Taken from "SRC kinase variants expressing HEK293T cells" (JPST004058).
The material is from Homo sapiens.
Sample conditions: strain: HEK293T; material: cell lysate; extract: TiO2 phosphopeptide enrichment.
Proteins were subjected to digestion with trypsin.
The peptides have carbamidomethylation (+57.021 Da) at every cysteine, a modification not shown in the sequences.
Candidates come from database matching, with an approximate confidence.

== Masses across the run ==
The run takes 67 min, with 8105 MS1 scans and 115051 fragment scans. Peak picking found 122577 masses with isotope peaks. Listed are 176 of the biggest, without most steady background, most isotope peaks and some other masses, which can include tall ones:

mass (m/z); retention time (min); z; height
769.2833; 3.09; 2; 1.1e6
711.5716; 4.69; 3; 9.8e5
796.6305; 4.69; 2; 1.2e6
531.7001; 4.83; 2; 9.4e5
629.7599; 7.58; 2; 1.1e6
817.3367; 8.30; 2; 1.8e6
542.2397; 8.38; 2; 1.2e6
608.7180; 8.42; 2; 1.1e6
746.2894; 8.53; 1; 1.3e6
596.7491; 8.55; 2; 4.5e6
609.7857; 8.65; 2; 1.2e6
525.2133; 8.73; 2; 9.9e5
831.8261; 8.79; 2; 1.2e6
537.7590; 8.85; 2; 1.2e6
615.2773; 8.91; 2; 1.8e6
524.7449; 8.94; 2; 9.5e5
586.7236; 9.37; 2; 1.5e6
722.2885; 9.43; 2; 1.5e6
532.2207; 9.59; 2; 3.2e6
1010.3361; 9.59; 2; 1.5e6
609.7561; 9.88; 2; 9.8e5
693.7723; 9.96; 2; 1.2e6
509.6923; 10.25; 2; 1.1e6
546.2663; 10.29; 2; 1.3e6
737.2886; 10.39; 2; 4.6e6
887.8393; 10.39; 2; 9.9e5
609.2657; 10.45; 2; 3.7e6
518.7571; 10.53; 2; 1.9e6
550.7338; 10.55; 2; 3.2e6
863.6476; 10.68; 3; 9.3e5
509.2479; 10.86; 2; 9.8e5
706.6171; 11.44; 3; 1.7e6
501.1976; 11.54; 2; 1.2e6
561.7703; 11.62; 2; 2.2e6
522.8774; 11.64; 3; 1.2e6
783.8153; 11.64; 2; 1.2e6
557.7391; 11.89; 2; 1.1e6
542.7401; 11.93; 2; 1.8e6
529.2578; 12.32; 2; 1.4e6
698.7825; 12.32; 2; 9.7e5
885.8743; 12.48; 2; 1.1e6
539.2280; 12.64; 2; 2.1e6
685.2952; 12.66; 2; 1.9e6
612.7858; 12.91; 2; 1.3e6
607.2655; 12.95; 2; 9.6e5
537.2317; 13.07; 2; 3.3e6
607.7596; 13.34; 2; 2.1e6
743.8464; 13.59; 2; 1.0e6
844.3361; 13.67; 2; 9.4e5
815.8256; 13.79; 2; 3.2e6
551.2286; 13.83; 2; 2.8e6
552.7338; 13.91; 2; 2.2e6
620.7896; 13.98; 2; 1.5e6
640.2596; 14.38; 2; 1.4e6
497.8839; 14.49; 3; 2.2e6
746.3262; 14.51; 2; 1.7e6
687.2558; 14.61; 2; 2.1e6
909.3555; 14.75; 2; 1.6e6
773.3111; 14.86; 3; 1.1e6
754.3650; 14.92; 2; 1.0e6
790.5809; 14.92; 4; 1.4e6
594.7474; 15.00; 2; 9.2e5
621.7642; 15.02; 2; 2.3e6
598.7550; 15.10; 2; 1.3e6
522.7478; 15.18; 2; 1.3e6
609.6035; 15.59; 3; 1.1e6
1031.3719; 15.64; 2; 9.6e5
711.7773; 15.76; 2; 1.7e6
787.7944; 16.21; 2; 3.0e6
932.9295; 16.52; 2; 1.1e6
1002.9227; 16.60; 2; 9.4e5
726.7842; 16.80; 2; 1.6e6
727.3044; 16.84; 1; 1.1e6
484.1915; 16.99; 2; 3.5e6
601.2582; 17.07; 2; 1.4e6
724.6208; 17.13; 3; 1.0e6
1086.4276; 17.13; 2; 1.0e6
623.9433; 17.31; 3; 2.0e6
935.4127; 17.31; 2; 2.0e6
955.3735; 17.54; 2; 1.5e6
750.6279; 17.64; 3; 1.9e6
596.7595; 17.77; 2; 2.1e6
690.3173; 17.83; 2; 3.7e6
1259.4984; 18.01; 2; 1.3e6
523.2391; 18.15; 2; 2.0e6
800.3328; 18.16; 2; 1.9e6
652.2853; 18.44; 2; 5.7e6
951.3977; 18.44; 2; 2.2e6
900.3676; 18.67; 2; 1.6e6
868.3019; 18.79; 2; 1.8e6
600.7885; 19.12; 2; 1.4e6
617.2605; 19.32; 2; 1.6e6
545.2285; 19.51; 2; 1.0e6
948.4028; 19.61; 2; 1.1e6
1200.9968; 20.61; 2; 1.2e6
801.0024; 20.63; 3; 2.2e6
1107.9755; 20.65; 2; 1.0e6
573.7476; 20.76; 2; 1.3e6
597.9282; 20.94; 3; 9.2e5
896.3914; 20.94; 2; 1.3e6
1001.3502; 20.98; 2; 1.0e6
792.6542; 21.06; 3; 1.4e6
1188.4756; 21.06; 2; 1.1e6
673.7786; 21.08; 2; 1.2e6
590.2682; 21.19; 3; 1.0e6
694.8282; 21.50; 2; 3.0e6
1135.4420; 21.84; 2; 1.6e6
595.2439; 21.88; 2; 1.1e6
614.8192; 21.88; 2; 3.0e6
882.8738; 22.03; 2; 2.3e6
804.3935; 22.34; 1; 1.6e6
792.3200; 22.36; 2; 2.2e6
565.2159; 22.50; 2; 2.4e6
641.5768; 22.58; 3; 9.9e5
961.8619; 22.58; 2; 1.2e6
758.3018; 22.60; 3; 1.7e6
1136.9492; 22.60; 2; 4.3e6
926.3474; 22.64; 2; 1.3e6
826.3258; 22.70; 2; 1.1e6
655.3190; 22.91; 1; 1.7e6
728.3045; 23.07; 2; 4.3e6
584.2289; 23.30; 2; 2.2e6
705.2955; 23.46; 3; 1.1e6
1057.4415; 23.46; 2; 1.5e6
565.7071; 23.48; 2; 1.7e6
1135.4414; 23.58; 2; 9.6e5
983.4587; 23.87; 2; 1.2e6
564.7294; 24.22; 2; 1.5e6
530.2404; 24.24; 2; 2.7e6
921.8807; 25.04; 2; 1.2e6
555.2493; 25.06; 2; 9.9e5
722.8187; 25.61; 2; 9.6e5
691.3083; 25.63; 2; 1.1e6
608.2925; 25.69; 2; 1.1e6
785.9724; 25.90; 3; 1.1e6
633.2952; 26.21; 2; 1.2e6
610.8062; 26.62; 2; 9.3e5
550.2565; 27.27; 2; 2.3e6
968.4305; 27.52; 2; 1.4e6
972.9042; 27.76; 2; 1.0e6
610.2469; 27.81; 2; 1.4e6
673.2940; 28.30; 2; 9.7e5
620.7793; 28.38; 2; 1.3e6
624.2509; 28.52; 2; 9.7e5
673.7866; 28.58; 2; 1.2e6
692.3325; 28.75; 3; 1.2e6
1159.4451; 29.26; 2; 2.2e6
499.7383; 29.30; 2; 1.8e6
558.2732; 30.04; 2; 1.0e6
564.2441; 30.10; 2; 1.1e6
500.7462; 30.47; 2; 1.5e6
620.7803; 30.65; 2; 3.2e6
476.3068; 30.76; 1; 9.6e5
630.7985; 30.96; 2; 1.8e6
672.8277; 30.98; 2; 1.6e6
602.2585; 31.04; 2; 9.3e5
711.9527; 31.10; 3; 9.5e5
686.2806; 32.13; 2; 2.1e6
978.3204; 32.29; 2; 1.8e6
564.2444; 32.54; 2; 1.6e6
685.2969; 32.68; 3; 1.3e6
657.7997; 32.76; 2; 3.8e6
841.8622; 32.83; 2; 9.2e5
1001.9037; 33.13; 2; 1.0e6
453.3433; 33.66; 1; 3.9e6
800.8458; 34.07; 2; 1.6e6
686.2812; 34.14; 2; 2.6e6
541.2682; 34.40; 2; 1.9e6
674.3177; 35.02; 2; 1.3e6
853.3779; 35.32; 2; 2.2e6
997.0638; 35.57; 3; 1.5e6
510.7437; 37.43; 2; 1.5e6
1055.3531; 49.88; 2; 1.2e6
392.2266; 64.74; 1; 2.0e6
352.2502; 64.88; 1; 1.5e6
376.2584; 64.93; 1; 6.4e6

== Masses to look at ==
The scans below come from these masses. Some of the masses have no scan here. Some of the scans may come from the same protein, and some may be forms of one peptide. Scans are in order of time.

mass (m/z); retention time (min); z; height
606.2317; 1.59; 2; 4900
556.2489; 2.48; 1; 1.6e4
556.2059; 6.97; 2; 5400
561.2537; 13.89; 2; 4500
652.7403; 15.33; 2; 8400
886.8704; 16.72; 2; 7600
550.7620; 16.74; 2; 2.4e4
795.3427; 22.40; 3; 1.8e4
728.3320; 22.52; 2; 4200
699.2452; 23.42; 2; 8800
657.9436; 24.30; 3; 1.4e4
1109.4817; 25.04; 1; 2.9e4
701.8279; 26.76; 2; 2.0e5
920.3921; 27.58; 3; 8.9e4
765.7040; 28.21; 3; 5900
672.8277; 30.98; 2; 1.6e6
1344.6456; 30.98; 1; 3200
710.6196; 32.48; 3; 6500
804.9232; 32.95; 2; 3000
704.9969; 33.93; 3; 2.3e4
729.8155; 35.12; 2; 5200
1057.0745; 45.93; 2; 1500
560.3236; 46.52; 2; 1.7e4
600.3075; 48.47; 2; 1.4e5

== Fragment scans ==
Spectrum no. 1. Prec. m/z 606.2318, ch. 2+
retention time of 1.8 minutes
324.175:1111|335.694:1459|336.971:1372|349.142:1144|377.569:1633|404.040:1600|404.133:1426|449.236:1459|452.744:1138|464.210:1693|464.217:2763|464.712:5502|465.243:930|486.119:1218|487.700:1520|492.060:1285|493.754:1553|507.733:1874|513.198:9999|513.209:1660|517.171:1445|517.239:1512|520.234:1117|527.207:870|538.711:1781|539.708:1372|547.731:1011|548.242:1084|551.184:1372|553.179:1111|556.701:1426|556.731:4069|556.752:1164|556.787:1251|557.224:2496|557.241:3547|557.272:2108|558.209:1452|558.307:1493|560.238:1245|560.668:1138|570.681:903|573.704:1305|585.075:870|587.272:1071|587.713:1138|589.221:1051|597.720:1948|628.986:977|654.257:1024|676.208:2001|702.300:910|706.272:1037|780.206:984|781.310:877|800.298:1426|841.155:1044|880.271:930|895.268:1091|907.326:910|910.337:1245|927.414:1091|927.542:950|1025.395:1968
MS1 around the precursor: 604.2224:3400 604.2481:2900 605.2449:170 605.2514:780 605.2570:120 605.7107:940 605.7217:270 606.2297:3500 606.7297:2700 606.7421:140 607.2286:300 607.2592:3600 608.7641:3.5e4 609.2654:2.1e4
Top hit: GEPEGGS[Phospho]QDQK (low)
From: Mediator of DNA damage checkpoint protein 1 (MDC1, Q14676), if the peptide is right
Annotation: {"513.198": "y9²⁺", "557.241": "precursor-H3PO4²⁺", "676.208": "b7-H2O", "1025.395": "y9", "597.720": "precursor-NH3²⁺", "464.210": "y9-H3PO4²⁺", "910.337": "y8-H2O", "927.414": "y9-H3PO4", "587.272": "y5-H3PO4", "527.207": "b6"}

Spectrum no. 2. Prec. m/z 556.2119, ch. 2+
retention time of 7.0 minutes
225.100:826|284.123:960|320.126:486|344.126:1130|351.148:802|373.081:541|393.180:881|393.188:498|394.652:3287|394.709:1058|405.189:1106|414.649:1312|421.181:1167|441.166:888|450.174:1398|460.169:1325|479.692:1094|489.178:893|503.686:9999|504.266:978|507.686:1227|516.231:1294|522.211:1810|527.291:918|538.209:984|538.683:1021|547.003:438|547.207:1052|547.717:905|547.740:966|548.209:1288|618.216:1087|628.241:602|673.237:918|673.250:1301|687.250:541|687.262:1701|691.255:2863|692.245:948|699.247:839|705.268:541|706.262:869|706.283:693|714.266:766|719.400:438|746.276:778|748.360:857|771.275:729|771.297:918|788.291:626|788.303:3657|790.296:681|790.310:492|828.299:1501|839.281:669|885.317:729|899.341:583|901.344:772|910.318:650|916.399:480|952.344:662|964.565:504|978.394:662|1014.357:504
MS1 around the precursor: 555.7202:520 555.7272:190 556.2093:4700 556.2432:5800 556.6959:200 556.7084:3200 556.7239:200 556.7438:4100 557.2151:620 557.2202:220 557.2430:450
Top hit: PDAHSDY[Phospho]AR (high)
From: RNA-binding protein 14 (RBM14, Q96PK6)
Annotation: {"691.255": "y5", "828.299": "y6", "450.174": "y7²⁺", "414.649": "y6²⁺", "507.686": "y8²⁺", "421.181": "b4", "547.207": "precursor-H2O²⁺", "284.123": "b3", "673.237": "y5-H2O", "489.178": "y3", "441.166": "y7-H2O²⁺", "899.341": "y7", "1014.357": "y8", "393.188": "a4"}

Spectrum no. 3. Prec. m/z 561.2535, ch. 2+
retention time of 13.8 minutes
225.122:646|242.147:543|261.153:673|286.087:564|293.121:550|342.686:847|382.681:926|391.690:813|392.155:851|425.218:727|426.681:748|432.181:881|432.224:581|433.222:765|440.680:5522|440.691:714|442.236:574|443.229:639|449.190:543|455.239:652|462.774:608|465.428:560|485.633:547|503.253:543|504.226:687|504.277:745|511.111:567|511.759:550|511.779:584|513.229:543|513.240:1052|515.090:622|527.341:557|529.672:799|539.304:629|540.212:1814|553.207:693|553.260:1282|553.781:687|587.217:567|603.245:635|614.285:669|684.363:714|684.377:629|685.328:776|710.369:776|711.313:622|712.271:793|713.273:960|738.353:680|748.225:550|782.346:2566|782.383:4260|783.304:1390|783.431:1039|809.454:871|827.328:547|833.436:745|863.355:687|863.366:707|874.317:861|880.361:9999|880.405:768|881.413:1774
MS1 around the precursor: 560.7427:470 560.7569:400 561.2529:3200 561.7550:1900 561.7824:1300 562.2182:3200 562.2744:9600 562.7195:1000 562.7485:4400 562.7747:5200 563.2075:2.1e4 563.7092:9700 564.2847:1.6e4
Top hit: no reliable match

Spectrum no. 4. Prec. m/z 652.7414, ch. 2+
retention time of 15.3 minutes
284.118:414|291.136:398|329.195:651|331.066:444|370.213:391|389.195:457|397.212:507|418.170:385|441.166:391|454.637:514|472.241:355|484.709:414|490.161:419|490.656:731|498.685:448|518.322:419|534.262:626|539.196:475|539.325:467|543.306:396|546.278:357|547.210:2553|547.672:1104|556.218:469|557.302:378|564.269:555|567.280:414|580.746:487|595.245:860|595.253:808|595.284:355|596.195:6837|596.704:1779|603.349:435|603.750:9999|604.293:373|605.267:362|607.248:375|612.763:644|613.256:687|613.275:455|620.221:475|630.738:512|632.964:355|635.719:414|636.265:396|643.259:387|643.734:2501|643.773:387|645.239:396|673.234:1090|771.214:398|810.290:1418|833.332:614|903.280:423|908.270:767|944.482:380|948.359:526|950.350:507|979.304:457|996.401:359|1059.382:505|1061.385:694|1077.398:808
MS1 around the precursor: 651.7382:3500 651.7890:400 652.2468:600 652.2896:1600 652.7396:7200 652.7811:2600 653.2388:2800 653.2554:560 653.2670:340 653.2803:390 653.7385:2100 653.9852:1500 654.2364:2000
Top hit: LPDAHS[Phospho]DY[Phospho]AR (high)
From: RNA-binding protein 14 (RBM14, Q96PK6)
Annotation: {"603.750": "precursor-H3PO4²⁺", "596.195": "y9²⁺", "547.210": "y9-H3PO4²⁺", "643.734": "precursor-H2O²⁺", "810.290": "y6-H3PO4", "547.672": "y8²⁺", "673.234": "y5-H3PO4", "908.270": "y6", "534.262": "b5", "454.637": "y6²⁺", "397.212": "b4", "979.304": "y7", "498.685": "y8-H3PO4²⁺", "490.161": "y7²⁺", "771.214": "y5", "441.166": "y7-H3PO4²⁺"}

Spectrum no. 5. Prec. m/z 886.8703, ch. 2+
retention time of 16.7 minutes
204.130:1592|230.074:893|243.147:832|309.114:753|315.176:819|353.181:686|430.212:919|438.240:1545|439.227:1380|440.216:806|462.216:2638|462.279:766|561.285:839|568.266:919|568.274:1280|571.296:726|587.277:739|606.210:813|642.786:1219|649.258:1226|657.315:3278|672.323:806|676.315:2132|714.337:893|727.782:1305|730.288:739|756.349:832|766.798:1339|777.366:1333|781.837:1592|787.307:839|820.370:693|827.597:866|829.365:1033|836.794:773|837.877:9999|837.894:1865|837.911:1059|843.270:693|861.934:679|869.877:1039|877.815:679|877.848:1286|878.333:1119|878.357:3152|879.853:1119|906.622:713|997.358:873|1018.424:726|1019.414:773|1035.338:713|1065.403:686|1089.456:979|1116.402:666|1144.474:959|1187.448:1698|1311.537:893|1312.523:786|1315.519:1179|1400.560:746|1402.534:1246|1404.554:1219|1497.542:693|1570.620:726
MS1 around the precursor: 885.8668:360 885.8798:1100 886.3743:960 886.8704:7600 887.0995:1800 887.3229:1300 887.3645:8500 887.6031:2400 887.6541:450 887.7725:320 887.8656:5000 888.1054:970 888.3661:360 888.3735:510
Top hit: LQESQAGS[Phospho]DTDVEEGK (high)
From: Mediator of DNA damage checkpoint protein 1 (MDC1, Q14676)
Annotation: {"837.877": "precursor-H3PO4²⁺", "657.315": "b6", "878.357": "precursor-NH3²⁺", "462.216": "y4", "676.315": "y6", "1187.448": "y11", "777.366": "y7", "877.848": "precursor-H2O²⁺", "568.274": "b5-H2O", "1402.534": "y13", "649.258": "y12-H2O²⁺", "1315.519": "y12", "1089.456": "y11-H3PO4", "714.337": "b7", "561.285": "y5", "440.216": "b4-H2O", "1018.424": "y10-H3PO4", "353.181": "b3-H2O", "1116.402": "y10"}

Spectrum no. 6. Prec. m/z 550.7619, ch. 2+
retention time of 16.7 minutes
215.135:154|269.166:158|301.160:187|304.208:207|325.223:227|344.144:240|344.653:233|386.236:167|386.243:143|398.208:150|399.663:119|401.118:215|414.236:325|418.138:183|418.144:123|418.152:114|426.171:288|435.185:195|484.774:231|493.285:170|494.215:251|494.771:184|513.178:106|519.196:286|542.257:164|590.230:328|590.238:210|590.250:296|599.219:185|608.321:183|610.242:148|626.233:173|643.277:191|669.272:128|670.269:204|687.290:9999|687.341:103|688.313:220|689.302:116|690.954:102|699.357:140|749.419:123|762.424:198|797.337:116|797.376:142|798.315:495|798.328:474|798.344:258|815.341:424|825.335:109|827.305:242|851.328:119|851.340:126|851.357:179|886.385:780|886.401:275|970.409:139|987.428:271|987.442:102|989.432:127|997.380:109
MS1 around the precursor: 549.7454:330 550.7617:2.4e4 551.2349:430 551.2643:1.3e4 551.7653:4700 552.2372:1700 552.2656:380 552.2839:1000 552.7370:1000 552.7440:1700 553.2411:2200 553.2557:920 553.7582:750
Top hit: LTAQPATY[Phospho]R (high)
From: RNA-binding protein 14 (RBM14, Q96PK6)
Annotation: {"687.290": "y5", "886.385": "y7", "798.315": "y6-NH3", "815.341": "y6", "590.230": "y4", "414.236": "b4", "519.196": "y3", "987.428": "y8", "494.215": "y8²⁺", "344.144": "y5²⁺", "401.118": "y2-NH3", "670.269": "y5-NH3", "435.185": "y7-NH3²⁺", "493.285": "b5-H2O", "542.257": "precursor-NH3²⁺", "215.135": "b2", "970.409": "y8-NH3", "669.272": "y5-H2O", "399.663": "y6-NH3²⁺", "797.337": "y6-H2O", "418.152": "y2"}

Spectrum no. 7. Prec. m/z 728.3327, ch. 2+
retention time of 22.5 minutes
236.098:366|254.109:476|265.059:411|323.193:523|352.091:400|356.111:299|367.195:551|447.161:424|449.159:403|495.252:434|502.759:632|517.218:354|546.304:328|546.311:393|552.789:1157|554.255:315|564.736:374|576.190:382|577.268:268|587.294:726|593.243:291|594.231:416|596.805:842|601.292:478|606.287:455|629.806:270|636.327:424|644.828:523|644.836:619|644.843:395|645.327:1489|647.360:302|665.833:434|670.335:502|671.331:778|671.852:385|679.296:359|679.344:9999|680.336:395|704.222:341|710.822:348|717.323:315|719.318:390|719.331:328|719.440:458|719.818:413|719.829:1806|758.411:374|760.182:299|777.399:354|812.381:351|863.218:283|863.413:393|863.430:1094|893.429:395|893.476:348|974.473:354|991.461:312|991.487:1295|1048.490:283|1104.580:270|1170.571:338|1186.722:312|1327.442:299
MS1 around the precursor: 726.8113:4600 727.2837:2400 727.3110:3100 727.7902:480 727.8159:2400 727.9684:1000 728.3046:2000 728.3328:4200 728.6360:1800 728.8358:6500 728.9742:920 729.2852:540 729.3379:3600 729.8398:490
Top hit: S[Phospho]PSLQSETVHYK (fairly high)
From: E3 ubiquitin-protein ligase MGRN1 (MGRN1, O60291)
Annotation: {"679.344": "precursor-H3PO4²⁺", "991.487": "y8", "552.789": "y9²⁺", "863.430": "y7", "587.294": "y10-H2O²⁺", "367.195": "b4-H3PO4", "644.828": "y11²⁺", "606.287": "b11-H3PO4²⁺", "495.252": "b5-H3PO4", "447.161": "b4-H2O", "636.327": "y11-NH3²⁺", "719.818": "precursor-NH3²⁺", "265.059": "b2", "352.091": "b3", "719.318": "precursor-H2O²⁺", "564.736": "b10-H2O²⁺", "974.473": "y8-NH3", "812.381": "b8-H3PO4", "546.304": "y4", "647.360": "y5", "593.243": "b5", "1104.580": "y9"}

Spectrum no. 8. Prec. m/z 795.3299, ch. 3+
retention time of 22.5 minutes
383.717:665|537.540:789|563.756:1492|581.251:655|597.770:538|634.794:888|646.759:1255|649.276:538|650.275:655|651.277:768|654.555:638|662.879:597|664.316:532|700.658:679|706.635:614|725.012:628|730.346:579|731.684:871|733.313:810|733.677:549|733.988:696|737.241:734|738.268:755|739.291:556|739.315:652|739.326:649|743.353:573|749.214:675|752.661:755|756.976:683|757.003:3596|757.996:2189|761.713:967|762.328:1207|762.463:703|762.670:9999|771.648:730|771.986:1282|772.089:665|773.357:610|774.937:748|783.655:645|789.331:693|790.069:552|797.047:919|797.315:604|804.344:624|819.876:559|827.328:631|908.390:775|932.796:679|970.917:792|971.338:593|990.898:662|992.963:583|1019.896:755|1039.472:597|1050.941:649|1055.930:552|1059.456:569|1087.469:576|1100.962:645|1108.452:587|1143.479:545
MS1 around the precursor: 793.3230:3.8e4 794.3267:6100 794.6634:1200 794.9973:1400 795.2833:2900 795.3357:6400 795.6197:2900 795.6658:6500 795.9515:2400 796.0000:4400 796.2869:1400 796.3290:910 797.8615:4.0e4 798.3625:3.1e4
Top hit: APDSTLRS[Phospho]PSS[Phospho]PIHEEDEEK (low) / APDSTLRSPS[Phospho]S[Phospho]PIHEEDEEK (very low) / APDS[Phospho]TLRSPSS[Phospho]PIHEEDEEK (very low) / APDST[Phospho]LRSPSS[Phospho]PIHEEDEEK (very low)
The peaks do not settle the modification site.
From: E3 ubiquitin-protein ligase MGRN1 (MGRN1, O60291)
Annotation (best match): {"762.670": "precursor-H3PO4³⁺", "646.759": "y10²⁺", "908.390": "b8", "789.331": "precursor-H2O³⁺", "581.251": "b11-H3PO4²⁺", "1050.941": "y17²⁺", "1108.452": "y18²⁺", "1059.456": "y18-H3PO4²⁺", "597.770": "y10-H3PO4²⁺", "649.276": "y5"}

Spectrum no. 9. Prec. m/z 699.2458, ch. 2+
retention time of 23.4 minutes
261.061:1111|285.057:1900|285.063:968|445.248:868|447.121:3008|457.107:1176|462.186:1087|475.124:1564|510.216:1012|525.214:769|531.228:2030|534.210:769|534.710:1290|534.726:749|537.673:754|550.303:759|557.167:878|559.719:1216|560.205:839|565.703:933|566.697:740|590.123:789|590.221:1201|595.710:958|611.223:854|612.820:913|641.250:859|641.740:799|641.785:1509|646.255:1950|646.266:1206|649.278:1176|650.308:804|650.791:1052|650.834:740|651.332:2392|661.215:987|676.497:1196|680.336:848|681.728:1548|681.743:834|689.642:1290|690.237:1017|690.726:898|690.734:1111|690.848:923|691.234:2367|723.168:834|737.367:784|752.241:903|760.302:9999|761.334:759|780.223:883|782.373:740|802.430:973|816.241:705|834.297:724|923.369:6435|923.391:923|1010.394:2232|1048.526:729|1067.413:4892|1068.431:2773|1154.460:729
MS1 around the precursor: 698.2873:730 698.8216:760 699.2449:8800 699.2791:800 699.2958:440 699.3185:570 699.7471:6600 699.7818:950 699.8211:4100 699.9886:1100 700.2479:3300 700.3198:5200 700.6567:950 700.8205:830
Top hit: Y[Phospho]SGSYNDY[Phospho]LR (high)
From: RNA-binding protein 14 (RBM14, Q96PK6)
Annotation: {"760.302": "y5", "923.369": "y6", "1067.413": "y8", "1010.394": "y7", "531.228": "y3", "646.255": "y4", "475.124": "b4", "457.107": "b4-H2O", "690.734": "precursor-NH3²⁺", "462.186": "y6²⁺", "690.237": "precursor-H2O²⁺", "752.241": "b6", "525.214": "y8-H2O²⁺", "534.210": "y8²⁺", "1154.460": "y9"}

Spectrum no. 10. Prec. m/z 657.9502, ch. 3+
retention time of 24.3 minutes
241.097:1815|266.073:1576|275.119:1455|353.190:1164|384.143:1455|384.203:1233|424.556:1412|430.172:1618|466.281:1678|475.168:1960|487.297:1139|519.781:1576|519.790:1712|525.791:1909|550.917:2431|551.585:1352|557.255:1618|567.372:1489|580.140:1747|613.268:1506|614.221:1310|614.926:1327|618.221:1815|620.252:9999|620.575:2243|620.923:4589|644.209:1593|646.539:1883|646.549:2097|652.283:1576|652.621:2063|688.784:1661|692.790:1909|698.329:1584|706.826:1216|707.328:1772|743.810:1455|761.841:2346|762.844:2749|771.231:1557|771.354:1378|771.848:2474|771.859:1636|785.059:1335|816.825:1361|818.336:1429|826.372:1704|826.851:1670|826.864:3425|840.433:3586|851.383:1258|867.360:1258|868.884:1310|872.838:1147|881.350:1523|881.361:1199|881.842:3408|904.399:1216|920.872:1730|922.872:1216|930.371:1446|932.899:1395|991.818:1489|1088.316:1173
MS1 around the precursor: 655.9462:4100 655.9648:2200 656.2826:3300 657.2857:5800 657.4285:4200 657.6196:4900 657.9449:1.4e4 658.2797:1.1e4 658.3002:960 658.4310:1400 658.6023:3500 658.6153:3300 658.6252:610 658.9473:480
Top hit: LPEEEAECY[Phospho]FHSRPK (low)
From: Pyridoxine-5'-phosphate oxidase (PNPO, Q9NVS9), if the peptide is right
Annotation: {"620.252": "y14³⁺", "652.621": "precursor-NH3³⁺ M+1", "920.872": "y14-H2O²⁺", "652.283": "precursor-NH3³⁺", "881.350": "y13²⁺", "816.825": "y12²⁺", "872.838": "y13-NH3²⁺", "487.297": "y4"}

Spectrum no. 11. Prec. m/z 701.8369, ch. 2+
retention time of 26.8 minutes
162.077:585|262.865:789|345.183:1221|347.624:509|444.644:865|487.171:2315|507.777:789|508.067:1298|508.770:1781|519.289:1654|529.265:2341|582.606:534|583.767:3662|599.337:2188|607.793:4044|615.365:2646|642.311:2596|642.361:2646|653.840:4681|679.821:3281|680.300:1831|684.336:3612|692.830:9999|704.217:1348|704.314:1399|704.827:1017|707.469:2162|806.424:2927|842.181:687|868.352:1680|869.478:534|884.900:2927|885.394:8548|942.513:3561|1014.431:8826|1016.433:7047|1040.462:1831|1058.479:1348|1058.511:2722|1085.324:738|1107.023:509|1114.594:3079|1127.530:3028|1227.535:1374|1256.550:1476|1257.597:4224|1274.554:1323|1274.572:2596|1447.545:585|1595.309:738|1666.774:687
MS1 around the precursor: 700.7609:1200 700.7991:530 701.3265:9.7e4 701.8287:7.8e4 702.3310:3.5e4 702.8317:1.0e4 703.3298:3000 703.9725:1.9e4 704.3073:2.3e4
Top hit: TSRPSIY[Phospho]ELEK (high)
From: Mitogen-activated protein kinase kinase kinase 21 (MAP3K21, Q5TCX8)
Annotation: {"692.830": "precursor-H2O²⁺", "1014.431": "b8", "885.394": "b7", "607.793": "y9²⁺", "1127.530": "b9", "642.361": "b6", "642.311": "y10-H2O²⁺", "529.265": "b5", "1040.462": "y8-H2O", "868.352": "b7-NH3", "1256.550": "b10", "1058.479": "y8", "345.183": "b3"}

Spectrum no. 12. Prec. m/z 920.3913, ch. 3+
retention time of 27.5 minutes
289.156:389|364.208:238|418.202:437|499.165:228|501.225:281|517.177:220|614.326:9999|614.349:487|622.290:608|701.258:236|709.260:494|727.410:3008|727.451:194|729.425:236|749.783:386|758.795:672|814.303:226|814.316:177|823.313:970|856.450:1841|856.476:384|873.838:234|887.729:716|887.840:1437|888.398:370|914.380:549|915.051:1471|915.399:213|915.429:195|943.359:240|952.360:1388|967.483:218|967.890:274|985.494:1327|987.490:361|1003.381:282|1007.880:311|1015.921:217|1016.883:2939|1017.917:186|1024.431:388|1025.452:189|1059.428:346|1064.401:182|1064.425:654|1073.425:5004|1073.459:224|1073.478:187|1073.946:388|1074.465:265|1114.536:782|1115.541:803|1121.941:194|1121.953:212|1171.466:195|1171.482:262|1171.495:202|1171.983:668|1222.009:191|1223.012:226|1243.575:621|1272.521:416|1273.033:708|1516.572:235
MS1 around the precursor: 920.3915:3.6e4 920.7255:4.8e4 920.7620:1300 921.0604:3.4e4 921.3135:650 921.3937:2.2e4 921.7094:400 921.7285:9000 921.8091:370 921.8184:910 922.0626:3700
Top hit: SQTTTERDS[Phospho]DTDVEEEELPVENR (low) / SQTTTERDSDT[Phospho]DVEEEELPVENR (very low) / SQTTT[Phospho]ERDSDTDVEEEELPVENR (very low) / SQTT[Phospho]TERDSDTDVEEEELPVENR (very low)
The peaks do not settle the modification site.
From: Mediator of DNA damage checkpoint protein 1 (MDC1, Q14676)
Annotation (best match): {"614.326": "y5", "1073.425": "b18²⁺", "727.410": "y6", "1016.883": "b17²⁺", "856.450": "y7", "887.840": "b15²⁺", "952.360": "b16²⁺", "985.494": "y8", "823.313": "b14²⁺", "1115.541": "y9 M+1", "1114.536": "y9", "887.729": "precursor-H3PO4³⁺", "758.795": "b13²⁺", "1171.983": "b20²⁺ M+1", "1064.425": "b18-H2O²⁺", "1243.575": "y10", "622.290": "y10²⁺", "914.380": "precursor-H2O³⁺", "709.260": "b12²⁺", "418.202": "y3", "1272.521": "y21²⁺", "289.156": "y2", "1024.431": "b18-H3PO4²⁺", "749.783": "b13-H2O²⁺", "1007.880": "b17-H2O²⁺", "501.225": "b5-H2O", "967.890": "b17-H3PO4²⁺", "1171.482": "b20²⁺", "943.359": "b16-H2O²⁺", "364.208": "y6²⁺", "1516.572": "b13", "517.177": "int. EEEE", "967.483": "y8-H2O", "1121.953": "b19²⁺", "1222.009": "y20²⁺", "814.316": "b14-H2O²⁺"}

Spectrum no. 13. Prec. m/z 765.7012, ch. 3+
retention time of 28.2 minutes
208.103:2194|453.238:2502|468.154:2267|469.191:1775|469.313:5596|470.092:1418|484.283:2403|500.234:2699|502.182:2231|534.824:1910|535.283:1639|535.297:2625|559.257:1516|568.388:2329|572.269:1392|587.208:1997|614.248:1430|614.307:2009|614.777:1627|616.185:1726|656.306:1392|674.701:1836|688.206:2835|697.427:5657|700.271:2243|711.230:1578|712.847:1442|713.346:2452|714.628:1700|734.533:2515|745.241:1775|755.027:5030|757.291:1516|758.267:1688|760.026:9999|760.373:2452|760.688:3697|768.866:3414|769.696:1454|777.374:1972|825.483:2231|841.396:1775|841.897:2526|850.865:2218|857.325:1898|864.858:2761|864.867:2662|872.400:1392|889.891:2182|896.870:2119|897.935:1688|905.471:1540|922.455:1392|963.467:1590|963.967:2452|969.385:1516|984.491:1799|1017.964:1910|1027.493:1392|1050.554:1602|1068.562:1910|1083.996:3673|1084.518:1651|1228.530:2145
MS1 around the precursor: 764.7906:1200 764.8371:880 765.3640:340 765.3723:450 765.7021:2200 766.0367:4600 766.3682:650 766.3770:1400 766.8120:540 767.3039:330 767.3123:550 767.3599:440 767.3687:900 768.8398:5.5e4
Top hit: KNEELEQLY[Phospho]QDQEVPKPK (high)
From: Pyridoxine-5'-phosphate oxidase (PNPO, Q9NVS9)
Annotation: {"760.026": "precursor-NH3³⁺", "697.427": "y6", "469.313": "y4", "1083.996": "y17²⁺", "500.234": "int. ELEQ", "841.897": "y13²⁺ M+1", "713.346": "y11²⁺ M+1", "568.388": "y5", "825.483": "y7", "614.307": "b5", "1017.964": "b16-NH3²⁺", "1068.562": "y9", "984.491": "b8", "841.396": "y13²⁺", "897.935": "y14²⁺", "1050.554": "y9-H2O", "712.847": "y11²⁺", "656.306": "y10²⁺"}

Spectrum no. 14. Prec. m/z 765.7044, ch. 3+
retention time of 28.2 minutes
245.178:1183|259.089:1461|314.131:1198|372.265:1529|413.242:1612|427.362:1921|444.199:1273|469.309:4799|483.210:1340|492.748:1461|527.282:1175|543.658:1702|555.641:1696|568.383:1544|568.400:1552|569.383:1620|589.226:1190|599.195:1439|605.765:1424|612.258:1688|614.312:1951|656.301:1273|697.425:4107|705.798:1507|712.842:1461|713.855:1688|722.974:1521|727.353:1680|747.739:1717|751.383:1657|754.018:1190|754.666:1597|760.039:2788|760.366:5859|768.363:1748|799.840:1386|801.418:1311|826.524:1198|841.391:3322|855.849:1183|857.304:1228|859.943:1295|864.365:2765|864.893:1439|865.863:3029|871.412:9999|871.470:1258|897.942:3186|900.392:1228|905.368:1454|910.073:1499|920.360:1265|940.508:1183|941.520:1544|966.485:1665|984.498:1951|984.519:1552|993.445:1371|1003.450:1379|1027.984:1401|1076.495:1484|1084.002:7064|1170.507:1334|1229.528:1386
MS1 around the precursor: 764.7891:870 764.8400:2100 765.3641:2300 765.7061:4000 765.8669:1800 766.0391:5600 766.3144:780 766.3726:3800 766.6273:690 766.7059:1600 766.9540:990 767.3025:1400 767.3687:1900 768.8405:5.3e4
The same precursor as scan 13 and at about the same time. Shared peaks include scan 13's y4, y5, y6, y10²⁺, y11²⁺, y13²⁺, y14²⁺ and y17²⁺.
Top hit: KNEELEQLY[Phospho]QDQEVPKPK (high)
From: Pyridoxine-5'-phosphate oxidase (PNPO, Q9NVS9)
Annotation: {"871.412": "b7", "1084.002": "y17²⁺", "469.309": "y4", "697.425": "y6", "841.391": "y13²⁺", "897.942": "y14²⁺", "760.039": "precursor-NH3³⁺", "864.365": "b13²⁺", "614.312": "b5", "984.498": "b8", "768.363": "y12-NH3²⁺", "966.485": "b8-H2O", "413.242": "y7²⁺", "568.383": "y5", "372.265": "y3", "259.089": "int. EE", "492.748": "b8²⁺", "712.842": "y11²⁺", "905.368": "b14-NH3²⁺", "605.765": "b9-NH3²⁺", "799.840": "b12²⁺", "483.210": "b4-H2O", "656.301": "y10²⁺", "855.849": "b13-NH3²⁺", "940.508": "y8"}

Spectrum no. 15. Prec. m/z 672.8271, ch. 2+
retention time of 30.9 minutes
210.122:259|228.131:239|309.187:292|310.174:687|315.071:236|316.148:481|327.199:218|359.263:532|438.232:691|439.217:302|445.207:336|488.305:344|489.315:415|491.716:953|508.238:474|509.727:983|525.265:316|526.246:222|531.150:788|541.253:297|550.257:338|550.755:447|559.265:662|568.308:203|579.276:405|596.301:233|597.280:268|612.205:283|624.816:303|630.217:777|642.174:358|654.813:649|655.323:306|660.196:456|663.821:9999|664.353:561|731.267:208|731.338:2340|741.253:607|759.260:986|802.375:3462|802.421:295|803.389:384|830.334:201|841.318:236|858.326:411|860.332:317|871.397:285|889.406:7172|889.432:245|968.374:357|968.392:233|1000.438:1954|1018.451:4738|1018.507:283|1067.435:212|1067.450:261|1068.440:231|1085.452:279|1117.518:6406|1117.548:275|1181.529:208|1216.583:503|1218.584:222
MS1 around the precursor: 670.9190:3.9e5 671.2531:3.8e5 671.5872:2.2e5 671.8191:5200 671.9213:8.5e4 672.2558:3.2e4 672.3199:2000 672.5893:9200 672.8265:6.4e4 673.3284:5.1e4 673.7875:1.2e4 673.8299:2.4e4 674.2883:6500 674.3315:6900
Top hit: QVVESAY[Phospho]EVIK (high)
From: L-lactate dehydrogenase A chain (LDHA, P00338)
Annotation: {"663.821": "precursor-H2O²⁺", "889.406": "y7", "1117.518": "y9", "1018.451": "y8", "802.375": "y6", "731.338": "y5", "1000.438": "y8-H2O", "509.727": "y8²⁺", "531.150": "int. ESAY[Phospho]", "438.232": "b4-H2O", "310.174": "b3-NH3", "559.265": "y9²⁺", "359.263": "y3", "1216.583": "y10", "316.148": "int. VES", "550.755": "y9-NH3²⁺", "968.374": "b8-H2O", "488.305": "y4", "550.257": "y9-H2O²⁺", "445.207": "y7²⁺", "525.265": "b5-H2O", "439.217": "b4-NH3", "309.187": "b3-H2O", "871.397": "y7-H2O", "1085.452": "b9", "597.280": "b6-NH3", "1067.450": "b9-H2O", "210.122": "b2-H2O", "228.131": "b2", "315.071": "int. AY[Phospho]", "596.301": "b6-H2O", "1068.440": "b9-NH3", "526.246": "b5-NH3", "327.199": "b3"}

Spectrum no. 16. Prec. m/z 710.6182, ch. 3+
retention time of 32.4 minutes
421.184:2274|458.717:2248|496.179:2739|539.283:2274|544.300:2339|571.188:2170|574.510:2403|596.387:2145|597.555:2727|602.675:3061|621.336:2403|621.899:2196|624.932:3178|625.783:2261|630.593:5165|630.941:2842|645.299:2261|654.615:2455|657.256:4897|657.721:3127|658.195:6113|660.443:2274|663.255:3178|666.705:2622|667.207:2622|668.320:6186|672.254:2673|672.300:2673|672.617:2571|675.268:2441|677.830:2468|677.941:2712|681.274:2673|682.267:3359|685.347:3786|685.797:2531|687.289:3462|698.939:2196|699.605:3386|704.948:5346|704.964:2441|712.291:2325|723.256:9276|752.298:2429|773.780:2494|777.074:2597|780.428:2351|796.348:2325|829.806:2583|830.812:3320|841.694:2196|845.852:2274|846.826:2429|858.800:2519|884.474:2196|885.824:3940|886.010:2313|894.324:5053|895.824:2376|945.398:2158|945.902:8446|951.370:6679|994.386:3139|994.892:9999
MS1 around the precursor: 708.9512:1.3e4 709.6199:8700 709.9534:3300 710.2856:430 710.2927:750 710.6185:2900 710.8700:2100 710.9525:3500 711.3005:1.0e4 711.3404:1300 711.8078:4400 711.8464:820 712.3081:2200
Top hit: AASIENVLQDS[Phospho]S[Phospho]PEHCGR (fairly high)
From: E3 ubiquitin-protein ligase MGRN1 (MGRN1, O60291)
Annotation: {"723.256": "y11²⁺", "668.320": "b7-NH3", "658.195": "y10-NH3²⁺", "704.948": "precursor-NH3³⁺", "894.324": "y14²⁺", "885.824": "y14-NH3²⁺", "685.347": "b7", "663.255": "y16³⁺", "994.386": "y16²⁺", "602.675": "y9²⁺", "496.179": "y8-H3PO4²⁺", "666.705": "y10²⁺", "667.207": "y10²⁺ M+1", "829.806": "y13²⁺", "780.428": "b8-H2O", "945.398": "y16-H3PO4²⁺"}

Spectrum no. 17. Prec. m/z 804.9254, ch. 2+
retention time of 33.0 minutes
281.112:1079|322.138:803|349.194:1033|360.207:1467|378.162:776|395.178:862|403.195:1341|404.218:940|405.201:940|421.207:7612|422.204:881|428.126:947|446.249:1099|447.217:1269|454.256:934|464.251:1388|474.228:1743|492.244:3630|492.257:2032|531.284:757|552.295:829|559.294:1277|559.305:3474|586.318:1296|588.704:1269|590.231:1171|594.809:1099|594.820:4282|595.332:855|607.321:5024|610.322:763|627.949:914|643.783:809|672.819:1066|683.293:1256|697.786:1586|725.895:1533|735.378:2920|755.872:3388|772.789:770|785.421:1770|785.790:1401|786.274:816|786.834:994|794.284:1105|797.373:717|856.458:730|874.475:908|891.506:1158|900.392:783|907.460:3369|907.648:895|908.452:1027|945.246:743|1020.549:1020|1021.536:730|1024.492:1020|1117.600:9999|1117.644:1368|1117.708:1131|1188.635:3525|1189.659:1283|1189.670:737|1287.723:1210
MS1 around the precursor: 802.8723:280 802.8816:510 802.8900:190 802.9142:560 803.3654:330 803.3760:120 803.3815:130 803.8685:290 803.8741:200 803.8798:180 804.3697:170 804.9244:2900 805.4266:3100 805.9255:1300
Top hit: ASYVAPLTAQPATYR (high)
From: RNA-binding protein 14 (RBM14, Q96PK6)
Annotation: {"1117.600": "y10", "421.207": "b4", "607.321": "y5", "594.820": "y11²⁺", "492.244": "b5", "1188.635": "y11", "559.305": "y10²⁺", "907.460": "y8", "735.378": "y6", "492.257": "y4-H2O", "785.421": "b8-H2O", "474.228": "b5-H2O", "725.895": "y13²⁺", "464.251": "a5", "403.195": "b4-H2O", "586.318": "y11-NH3²⁺", "1287.723": "y12", "1020.549": "y9", "874.475": "b9", "422.204": "y3-NH3", "322.138": "b3", "856.458": "b9-H2O"}

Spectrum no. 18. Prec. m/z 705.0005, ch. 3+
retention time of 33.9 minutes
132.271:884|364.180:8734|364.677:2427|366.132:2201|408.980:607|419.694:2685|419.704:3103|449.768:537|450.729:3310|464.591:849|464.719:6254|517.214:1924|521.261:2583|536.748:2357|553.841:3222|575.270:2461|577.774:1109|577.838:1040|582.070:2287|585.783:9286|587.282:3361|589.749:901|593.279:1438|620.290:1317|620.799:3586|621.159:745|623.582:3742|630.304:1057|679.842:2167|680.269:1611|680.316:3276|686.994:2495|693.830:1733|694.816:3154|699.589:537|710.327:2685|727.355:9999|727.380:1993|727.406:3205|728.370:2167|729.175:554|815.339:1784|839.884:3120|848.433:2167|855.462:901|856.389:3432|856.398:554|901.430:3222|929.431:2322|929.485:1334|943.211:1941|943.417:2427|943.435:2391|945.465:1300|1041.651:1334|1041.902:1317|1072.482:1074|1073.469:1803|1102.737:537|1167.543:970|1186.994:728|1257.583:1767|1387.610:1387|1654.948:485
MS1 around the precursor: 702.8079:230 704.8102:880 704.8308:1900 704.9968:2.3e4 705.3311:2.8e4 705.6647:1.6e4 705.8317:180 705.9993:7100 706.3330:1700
Top hit: YRHDENILESEPIVY[Phospho]R (high)
From: Enhancer of mRNA-decapping protein 3 (EDC3, Q96F86)
Annotation: {"727.355": "y5", "585.783": "b9²⁺", "364.180": "y5²⁺", "464.719": "b7²⁺", "419.694": "y6-H2O²⁺", "710.327": "y5-NH3", "521.261": "b8²⁺", "943.435": "y7", "536.748": "y8²⁺", "848.433": "b14²⁺", "517.214": "y3", "815.339": "b6", "1257.583": "b10", "693.830": "b11²⁺", "593.279": "y9²⁺", "620.290": "b10-H2O²⁺", "1072.482": "y8", "630.304": "y4", "1167.543": "y9-H2O", "856.398": "y6"}

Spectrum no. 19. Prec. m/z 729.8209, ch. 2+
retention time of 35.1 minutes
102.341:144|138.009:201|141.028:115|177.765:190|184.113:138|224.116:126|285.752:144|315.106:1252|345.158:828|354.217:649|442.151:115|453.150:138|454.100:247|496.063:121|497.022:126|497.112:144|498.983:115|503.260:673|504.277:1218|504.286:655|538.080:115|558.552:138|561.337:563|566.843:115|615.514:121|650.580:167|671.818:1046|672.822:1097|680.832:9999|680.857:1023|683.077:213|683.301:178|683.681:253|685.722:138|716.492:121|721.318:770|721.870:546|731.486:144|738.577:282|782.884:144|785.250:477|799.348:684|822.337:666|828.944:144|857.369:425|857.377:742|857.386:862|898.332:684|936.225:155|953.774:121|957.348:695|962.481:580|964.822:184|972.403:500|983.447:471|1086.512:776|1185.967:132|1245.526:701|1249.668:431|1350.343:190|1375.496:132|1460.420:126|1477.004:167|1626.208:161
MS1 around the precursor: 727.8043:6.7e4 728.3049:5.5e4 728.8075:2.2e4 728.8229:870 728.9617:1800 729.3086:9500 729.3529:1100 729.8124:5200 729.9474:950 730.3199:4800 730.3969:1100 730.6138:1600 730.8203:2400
Top hit: KFLDGIY[Phospho]VS[Phospho]EK (fairly high)
From: Large ribosomal subunit protein uL6 (RPL9, P32969)
Annotation: {"680.832": "precursor-H3PO4²⁺", "721.318": "precursor-NH3²⁺", "857.377": "y7-H3PO4", "898.332": "y6", "504.286": "b4", "972.403": "y8-H3PO4", "785.250": "y5"}

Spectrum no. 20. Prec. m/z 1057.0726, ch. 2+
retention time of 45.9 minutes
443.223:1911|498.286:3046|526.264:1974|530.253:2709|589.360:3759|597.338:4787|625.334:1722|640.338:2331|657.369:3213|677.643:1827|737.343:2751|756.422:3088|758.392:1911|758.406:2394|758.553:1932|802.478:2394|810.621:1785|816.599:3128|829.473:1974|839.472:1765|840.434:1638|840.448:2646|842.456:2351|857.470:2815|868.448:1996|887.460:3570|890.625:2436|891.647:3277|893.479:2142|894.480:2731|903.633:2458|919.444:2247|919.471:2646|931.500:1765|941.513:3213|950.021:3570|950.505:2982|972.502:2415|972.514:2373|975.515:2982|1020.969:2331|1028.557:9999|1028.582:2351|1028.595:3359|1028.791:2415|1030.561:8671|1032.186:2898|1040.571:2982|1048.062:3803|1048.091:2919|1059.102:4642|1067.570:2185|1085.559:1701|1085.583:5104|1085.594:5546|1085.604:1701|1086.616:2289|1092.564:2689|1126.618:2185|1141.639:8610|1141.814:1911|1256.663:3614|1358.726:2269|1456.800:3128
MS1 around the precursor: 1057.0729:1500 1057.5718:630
Top hit: TILSNQTVDIPENVDITLK (high)
From: Large ribosomal subunit protein uL6 (RPL9, P32969)
Annotation: {"1028.557": "y9", "1141.639": "y10", "1085.583": "b10", "1048.062": "precursor-H2O²⁺", "589.360": "y5", "1256.663": "y11", "950.021": "y17²⁺", "657.369": "b6", "1456.800": "y13", "857.470": "b8", "840.448": "b8-NH3", "972.502": "b9", "758.406": "b7", "802.478": "y7", "640.338": "b6-NH3", "1067.570": "b10-H2O", "893.479": "y16²⁺", "443.223": "int. LSNQ", "839.472": "b8-H2O", "931.500": "y8"}

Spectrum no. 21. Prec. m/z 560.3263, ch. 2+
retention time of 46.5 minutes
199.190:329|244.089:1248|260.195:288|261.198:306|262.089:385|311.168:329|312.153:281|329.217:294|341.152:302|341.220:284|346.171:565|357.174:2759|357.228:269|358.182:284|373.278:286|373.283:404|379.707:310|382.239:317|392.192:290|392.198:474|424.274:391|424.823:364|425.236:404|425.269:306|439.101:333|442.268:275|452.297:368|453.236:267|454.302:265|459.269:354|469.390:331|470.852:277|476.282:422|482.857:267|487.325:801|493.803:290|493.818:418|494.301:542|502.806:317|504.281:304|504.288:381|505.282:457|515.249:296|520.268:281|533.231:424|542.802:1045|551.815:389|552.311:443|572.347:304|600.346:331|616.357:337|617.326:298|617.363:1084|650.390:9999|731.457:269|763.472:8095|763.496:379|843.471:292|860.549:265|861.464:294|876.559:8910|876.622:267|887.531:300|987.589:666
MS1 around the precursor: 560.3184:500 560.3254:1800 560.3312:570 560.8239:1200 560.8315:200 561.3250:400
Top hit: DQLIYNLLK (high)
From: L-lactate dehydrogenase A chain (LDHA, P00338)
Annotation: {"650.390": "y5", "876.559": "y7", "763.472": "y6", "357.174": "b3", "244.089": "b2", "487.325": "y4", "987.589": "y8-NH3", "494.301": "y8-NH3²⁺", "552.311": "precursor-NH3²⁺ M+1", "373.283": "y3", "551.815": "precursor-NH3²⁺", "382.239": "y6²⁺", "502.806": "y8²⁺", "504.281": "int. LIYN", "260.195": "y2", "341.220": "int. NLL", "453.236": "b4-NH3"}

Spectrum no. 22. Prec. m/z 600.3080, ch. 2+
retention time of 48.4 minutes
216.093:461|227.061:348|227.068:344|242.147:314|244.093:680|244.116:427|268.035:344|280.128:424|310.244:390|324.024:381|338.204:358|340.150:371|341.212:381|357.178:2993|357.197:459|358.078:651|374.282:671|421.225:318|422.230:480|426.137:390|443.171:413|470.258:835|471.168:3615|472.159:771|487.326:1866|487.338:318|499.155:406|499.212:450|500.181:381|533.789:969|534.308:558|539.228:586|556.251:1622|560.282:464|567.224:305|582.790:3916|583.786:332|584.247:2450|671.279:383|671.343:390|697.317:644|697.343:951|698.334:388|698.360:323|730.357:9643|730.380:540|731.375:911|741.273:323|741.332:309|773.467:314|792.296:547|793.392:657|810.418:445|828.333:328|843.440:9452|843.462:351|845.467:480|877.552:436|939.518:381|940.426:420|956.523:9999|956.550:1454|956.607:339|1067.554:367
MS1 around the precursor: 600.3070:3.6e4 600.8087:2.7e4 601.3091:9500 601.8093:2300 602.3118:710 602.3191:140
Compared with scan 21, this peptide measures about 79.96 Da heavier. Recurring here: that scan's b2, b3 and y4. Shifted by that mass: scan 21's y5 to 730.357, y6 to 843.440, y7 to 956.523.
Top hit: DQLIY[Phospho]NLLK (high)
From: L-lactate dehydrogenase A chain (LDHA, P00338)
Annotation: {"956.523": "y7", "730.357": "y5", "843.440": "y6", "471.168": "int. IY[Phospho]N", "357.178": "b3", "584.247": "int. LIY[Phospho]N", "487.326": "y4", "470.258": "b4", "244.093": "b2", "358.078": "int. Y[Phospho]N", "940.426": "b7", "340.150": "b3-NH3", "1067.554": "y8-NH3", "227.068": "b2-NH3"}

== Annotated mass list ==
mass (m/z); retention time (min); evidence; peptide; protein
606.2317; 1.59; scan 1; GEPEGGS[Phospho]QDQK (uncertain); MDC1, if the peptide is right
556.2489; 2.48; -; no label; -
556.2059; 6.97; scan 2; PDAHSDY[Phospho]AR; RBM14
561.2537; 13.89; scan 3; no label; -
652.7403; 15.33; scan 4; LPDAHS[Phospho]DY[Phospho]AR; RBM14
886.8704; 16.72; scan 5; LQESQAGS[Phospho]DTDVEEGK; MDC1
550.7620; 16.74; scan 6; LTAQPATY[Phospho]R; RBM14
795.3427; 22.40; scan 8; APDSTLRS[Phospho]PSS[Phospho]PIHEEDEEK (site uncertain); MGRN1
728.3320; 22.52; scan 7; S[Phospho]PSLQSETVHYK; MGRN1
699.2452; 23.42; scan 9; Y[Phospho]SGSYNDY[Phospho]LR; RBM14
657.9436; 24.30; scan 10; LPEEEAECY[Phospho]FHSRPK (uncertain); PNPO, if the peptide is right
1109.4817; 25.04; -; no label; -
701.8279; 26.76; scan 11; TSRPSIY[Phospho]ELEK; MAP3K21
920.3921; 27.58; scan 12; SQTTTERDS[Phospho]DTDVEEEELPVENR (site uncertain); MDC1
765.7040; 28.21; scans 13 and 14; KNEELEQLY[Phospho]QDQEVPKPK; PNPO
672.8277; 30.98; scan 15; QVVESAY[Phospho]EVIK; LDHA
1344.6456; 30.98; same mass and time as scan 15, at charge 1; QVVESAY[Phospho]EVIK; LDHA
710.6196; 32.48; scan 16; AASIENVLQDS[Phospho]S[Phospho]PEHCGR; MGRN1
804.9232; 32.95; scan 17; ASYVAPLTAQPATYR; RBM14
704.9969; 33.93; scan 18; YRHDENILESEPIVY[Phospho]R; EDC3
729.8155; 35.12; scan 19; KFLDGIY[Phospho]VS[Phospho]EK; RPL9
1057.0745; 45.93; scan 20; TILSNQTVDIPENVDITLK; RPL9
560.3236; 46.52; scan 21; DQLIYNLLK; LDHA
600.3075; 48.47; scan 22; DQLIY[Phospho]NLLK; LDHA

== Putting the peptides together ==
- Scans 2, 4, 6, 9 and 17: 5 peptides of RNA-binding protein 14 (RBM14, Q96PK6). These scans cover residues 224-238 and 638-657 of its 669 residues.
- Scans 5 and 12: 2 peptides of Mediator of DNA damage checkpoint protein 1 (MDC1, Q14676). These scans cover residues 369-384 and 445-467 of its 2089 residues. Scan 1 may belong here too.
- Scans 7, 8 and 16: 3 peptides of E3 ubiquitin-protein ligase MGRN1 (MGRN1, O60291). These scans cover residues 153-164, 450-469 and 513-530 of its 552 residues.
- Scans 15, 21 and 22: 2 peptides of L-lactate dehydrogenase A chain (LDHA, P00338). These scans cover residues 6-14 and 233-243 of its 332 residues.
- Scans 19 and 20: 2 peptides of Large ribosomal subunit protein uL6 (RPL9, P32969). These scans cover residues 3-21 and 174-184 of its 192 residues.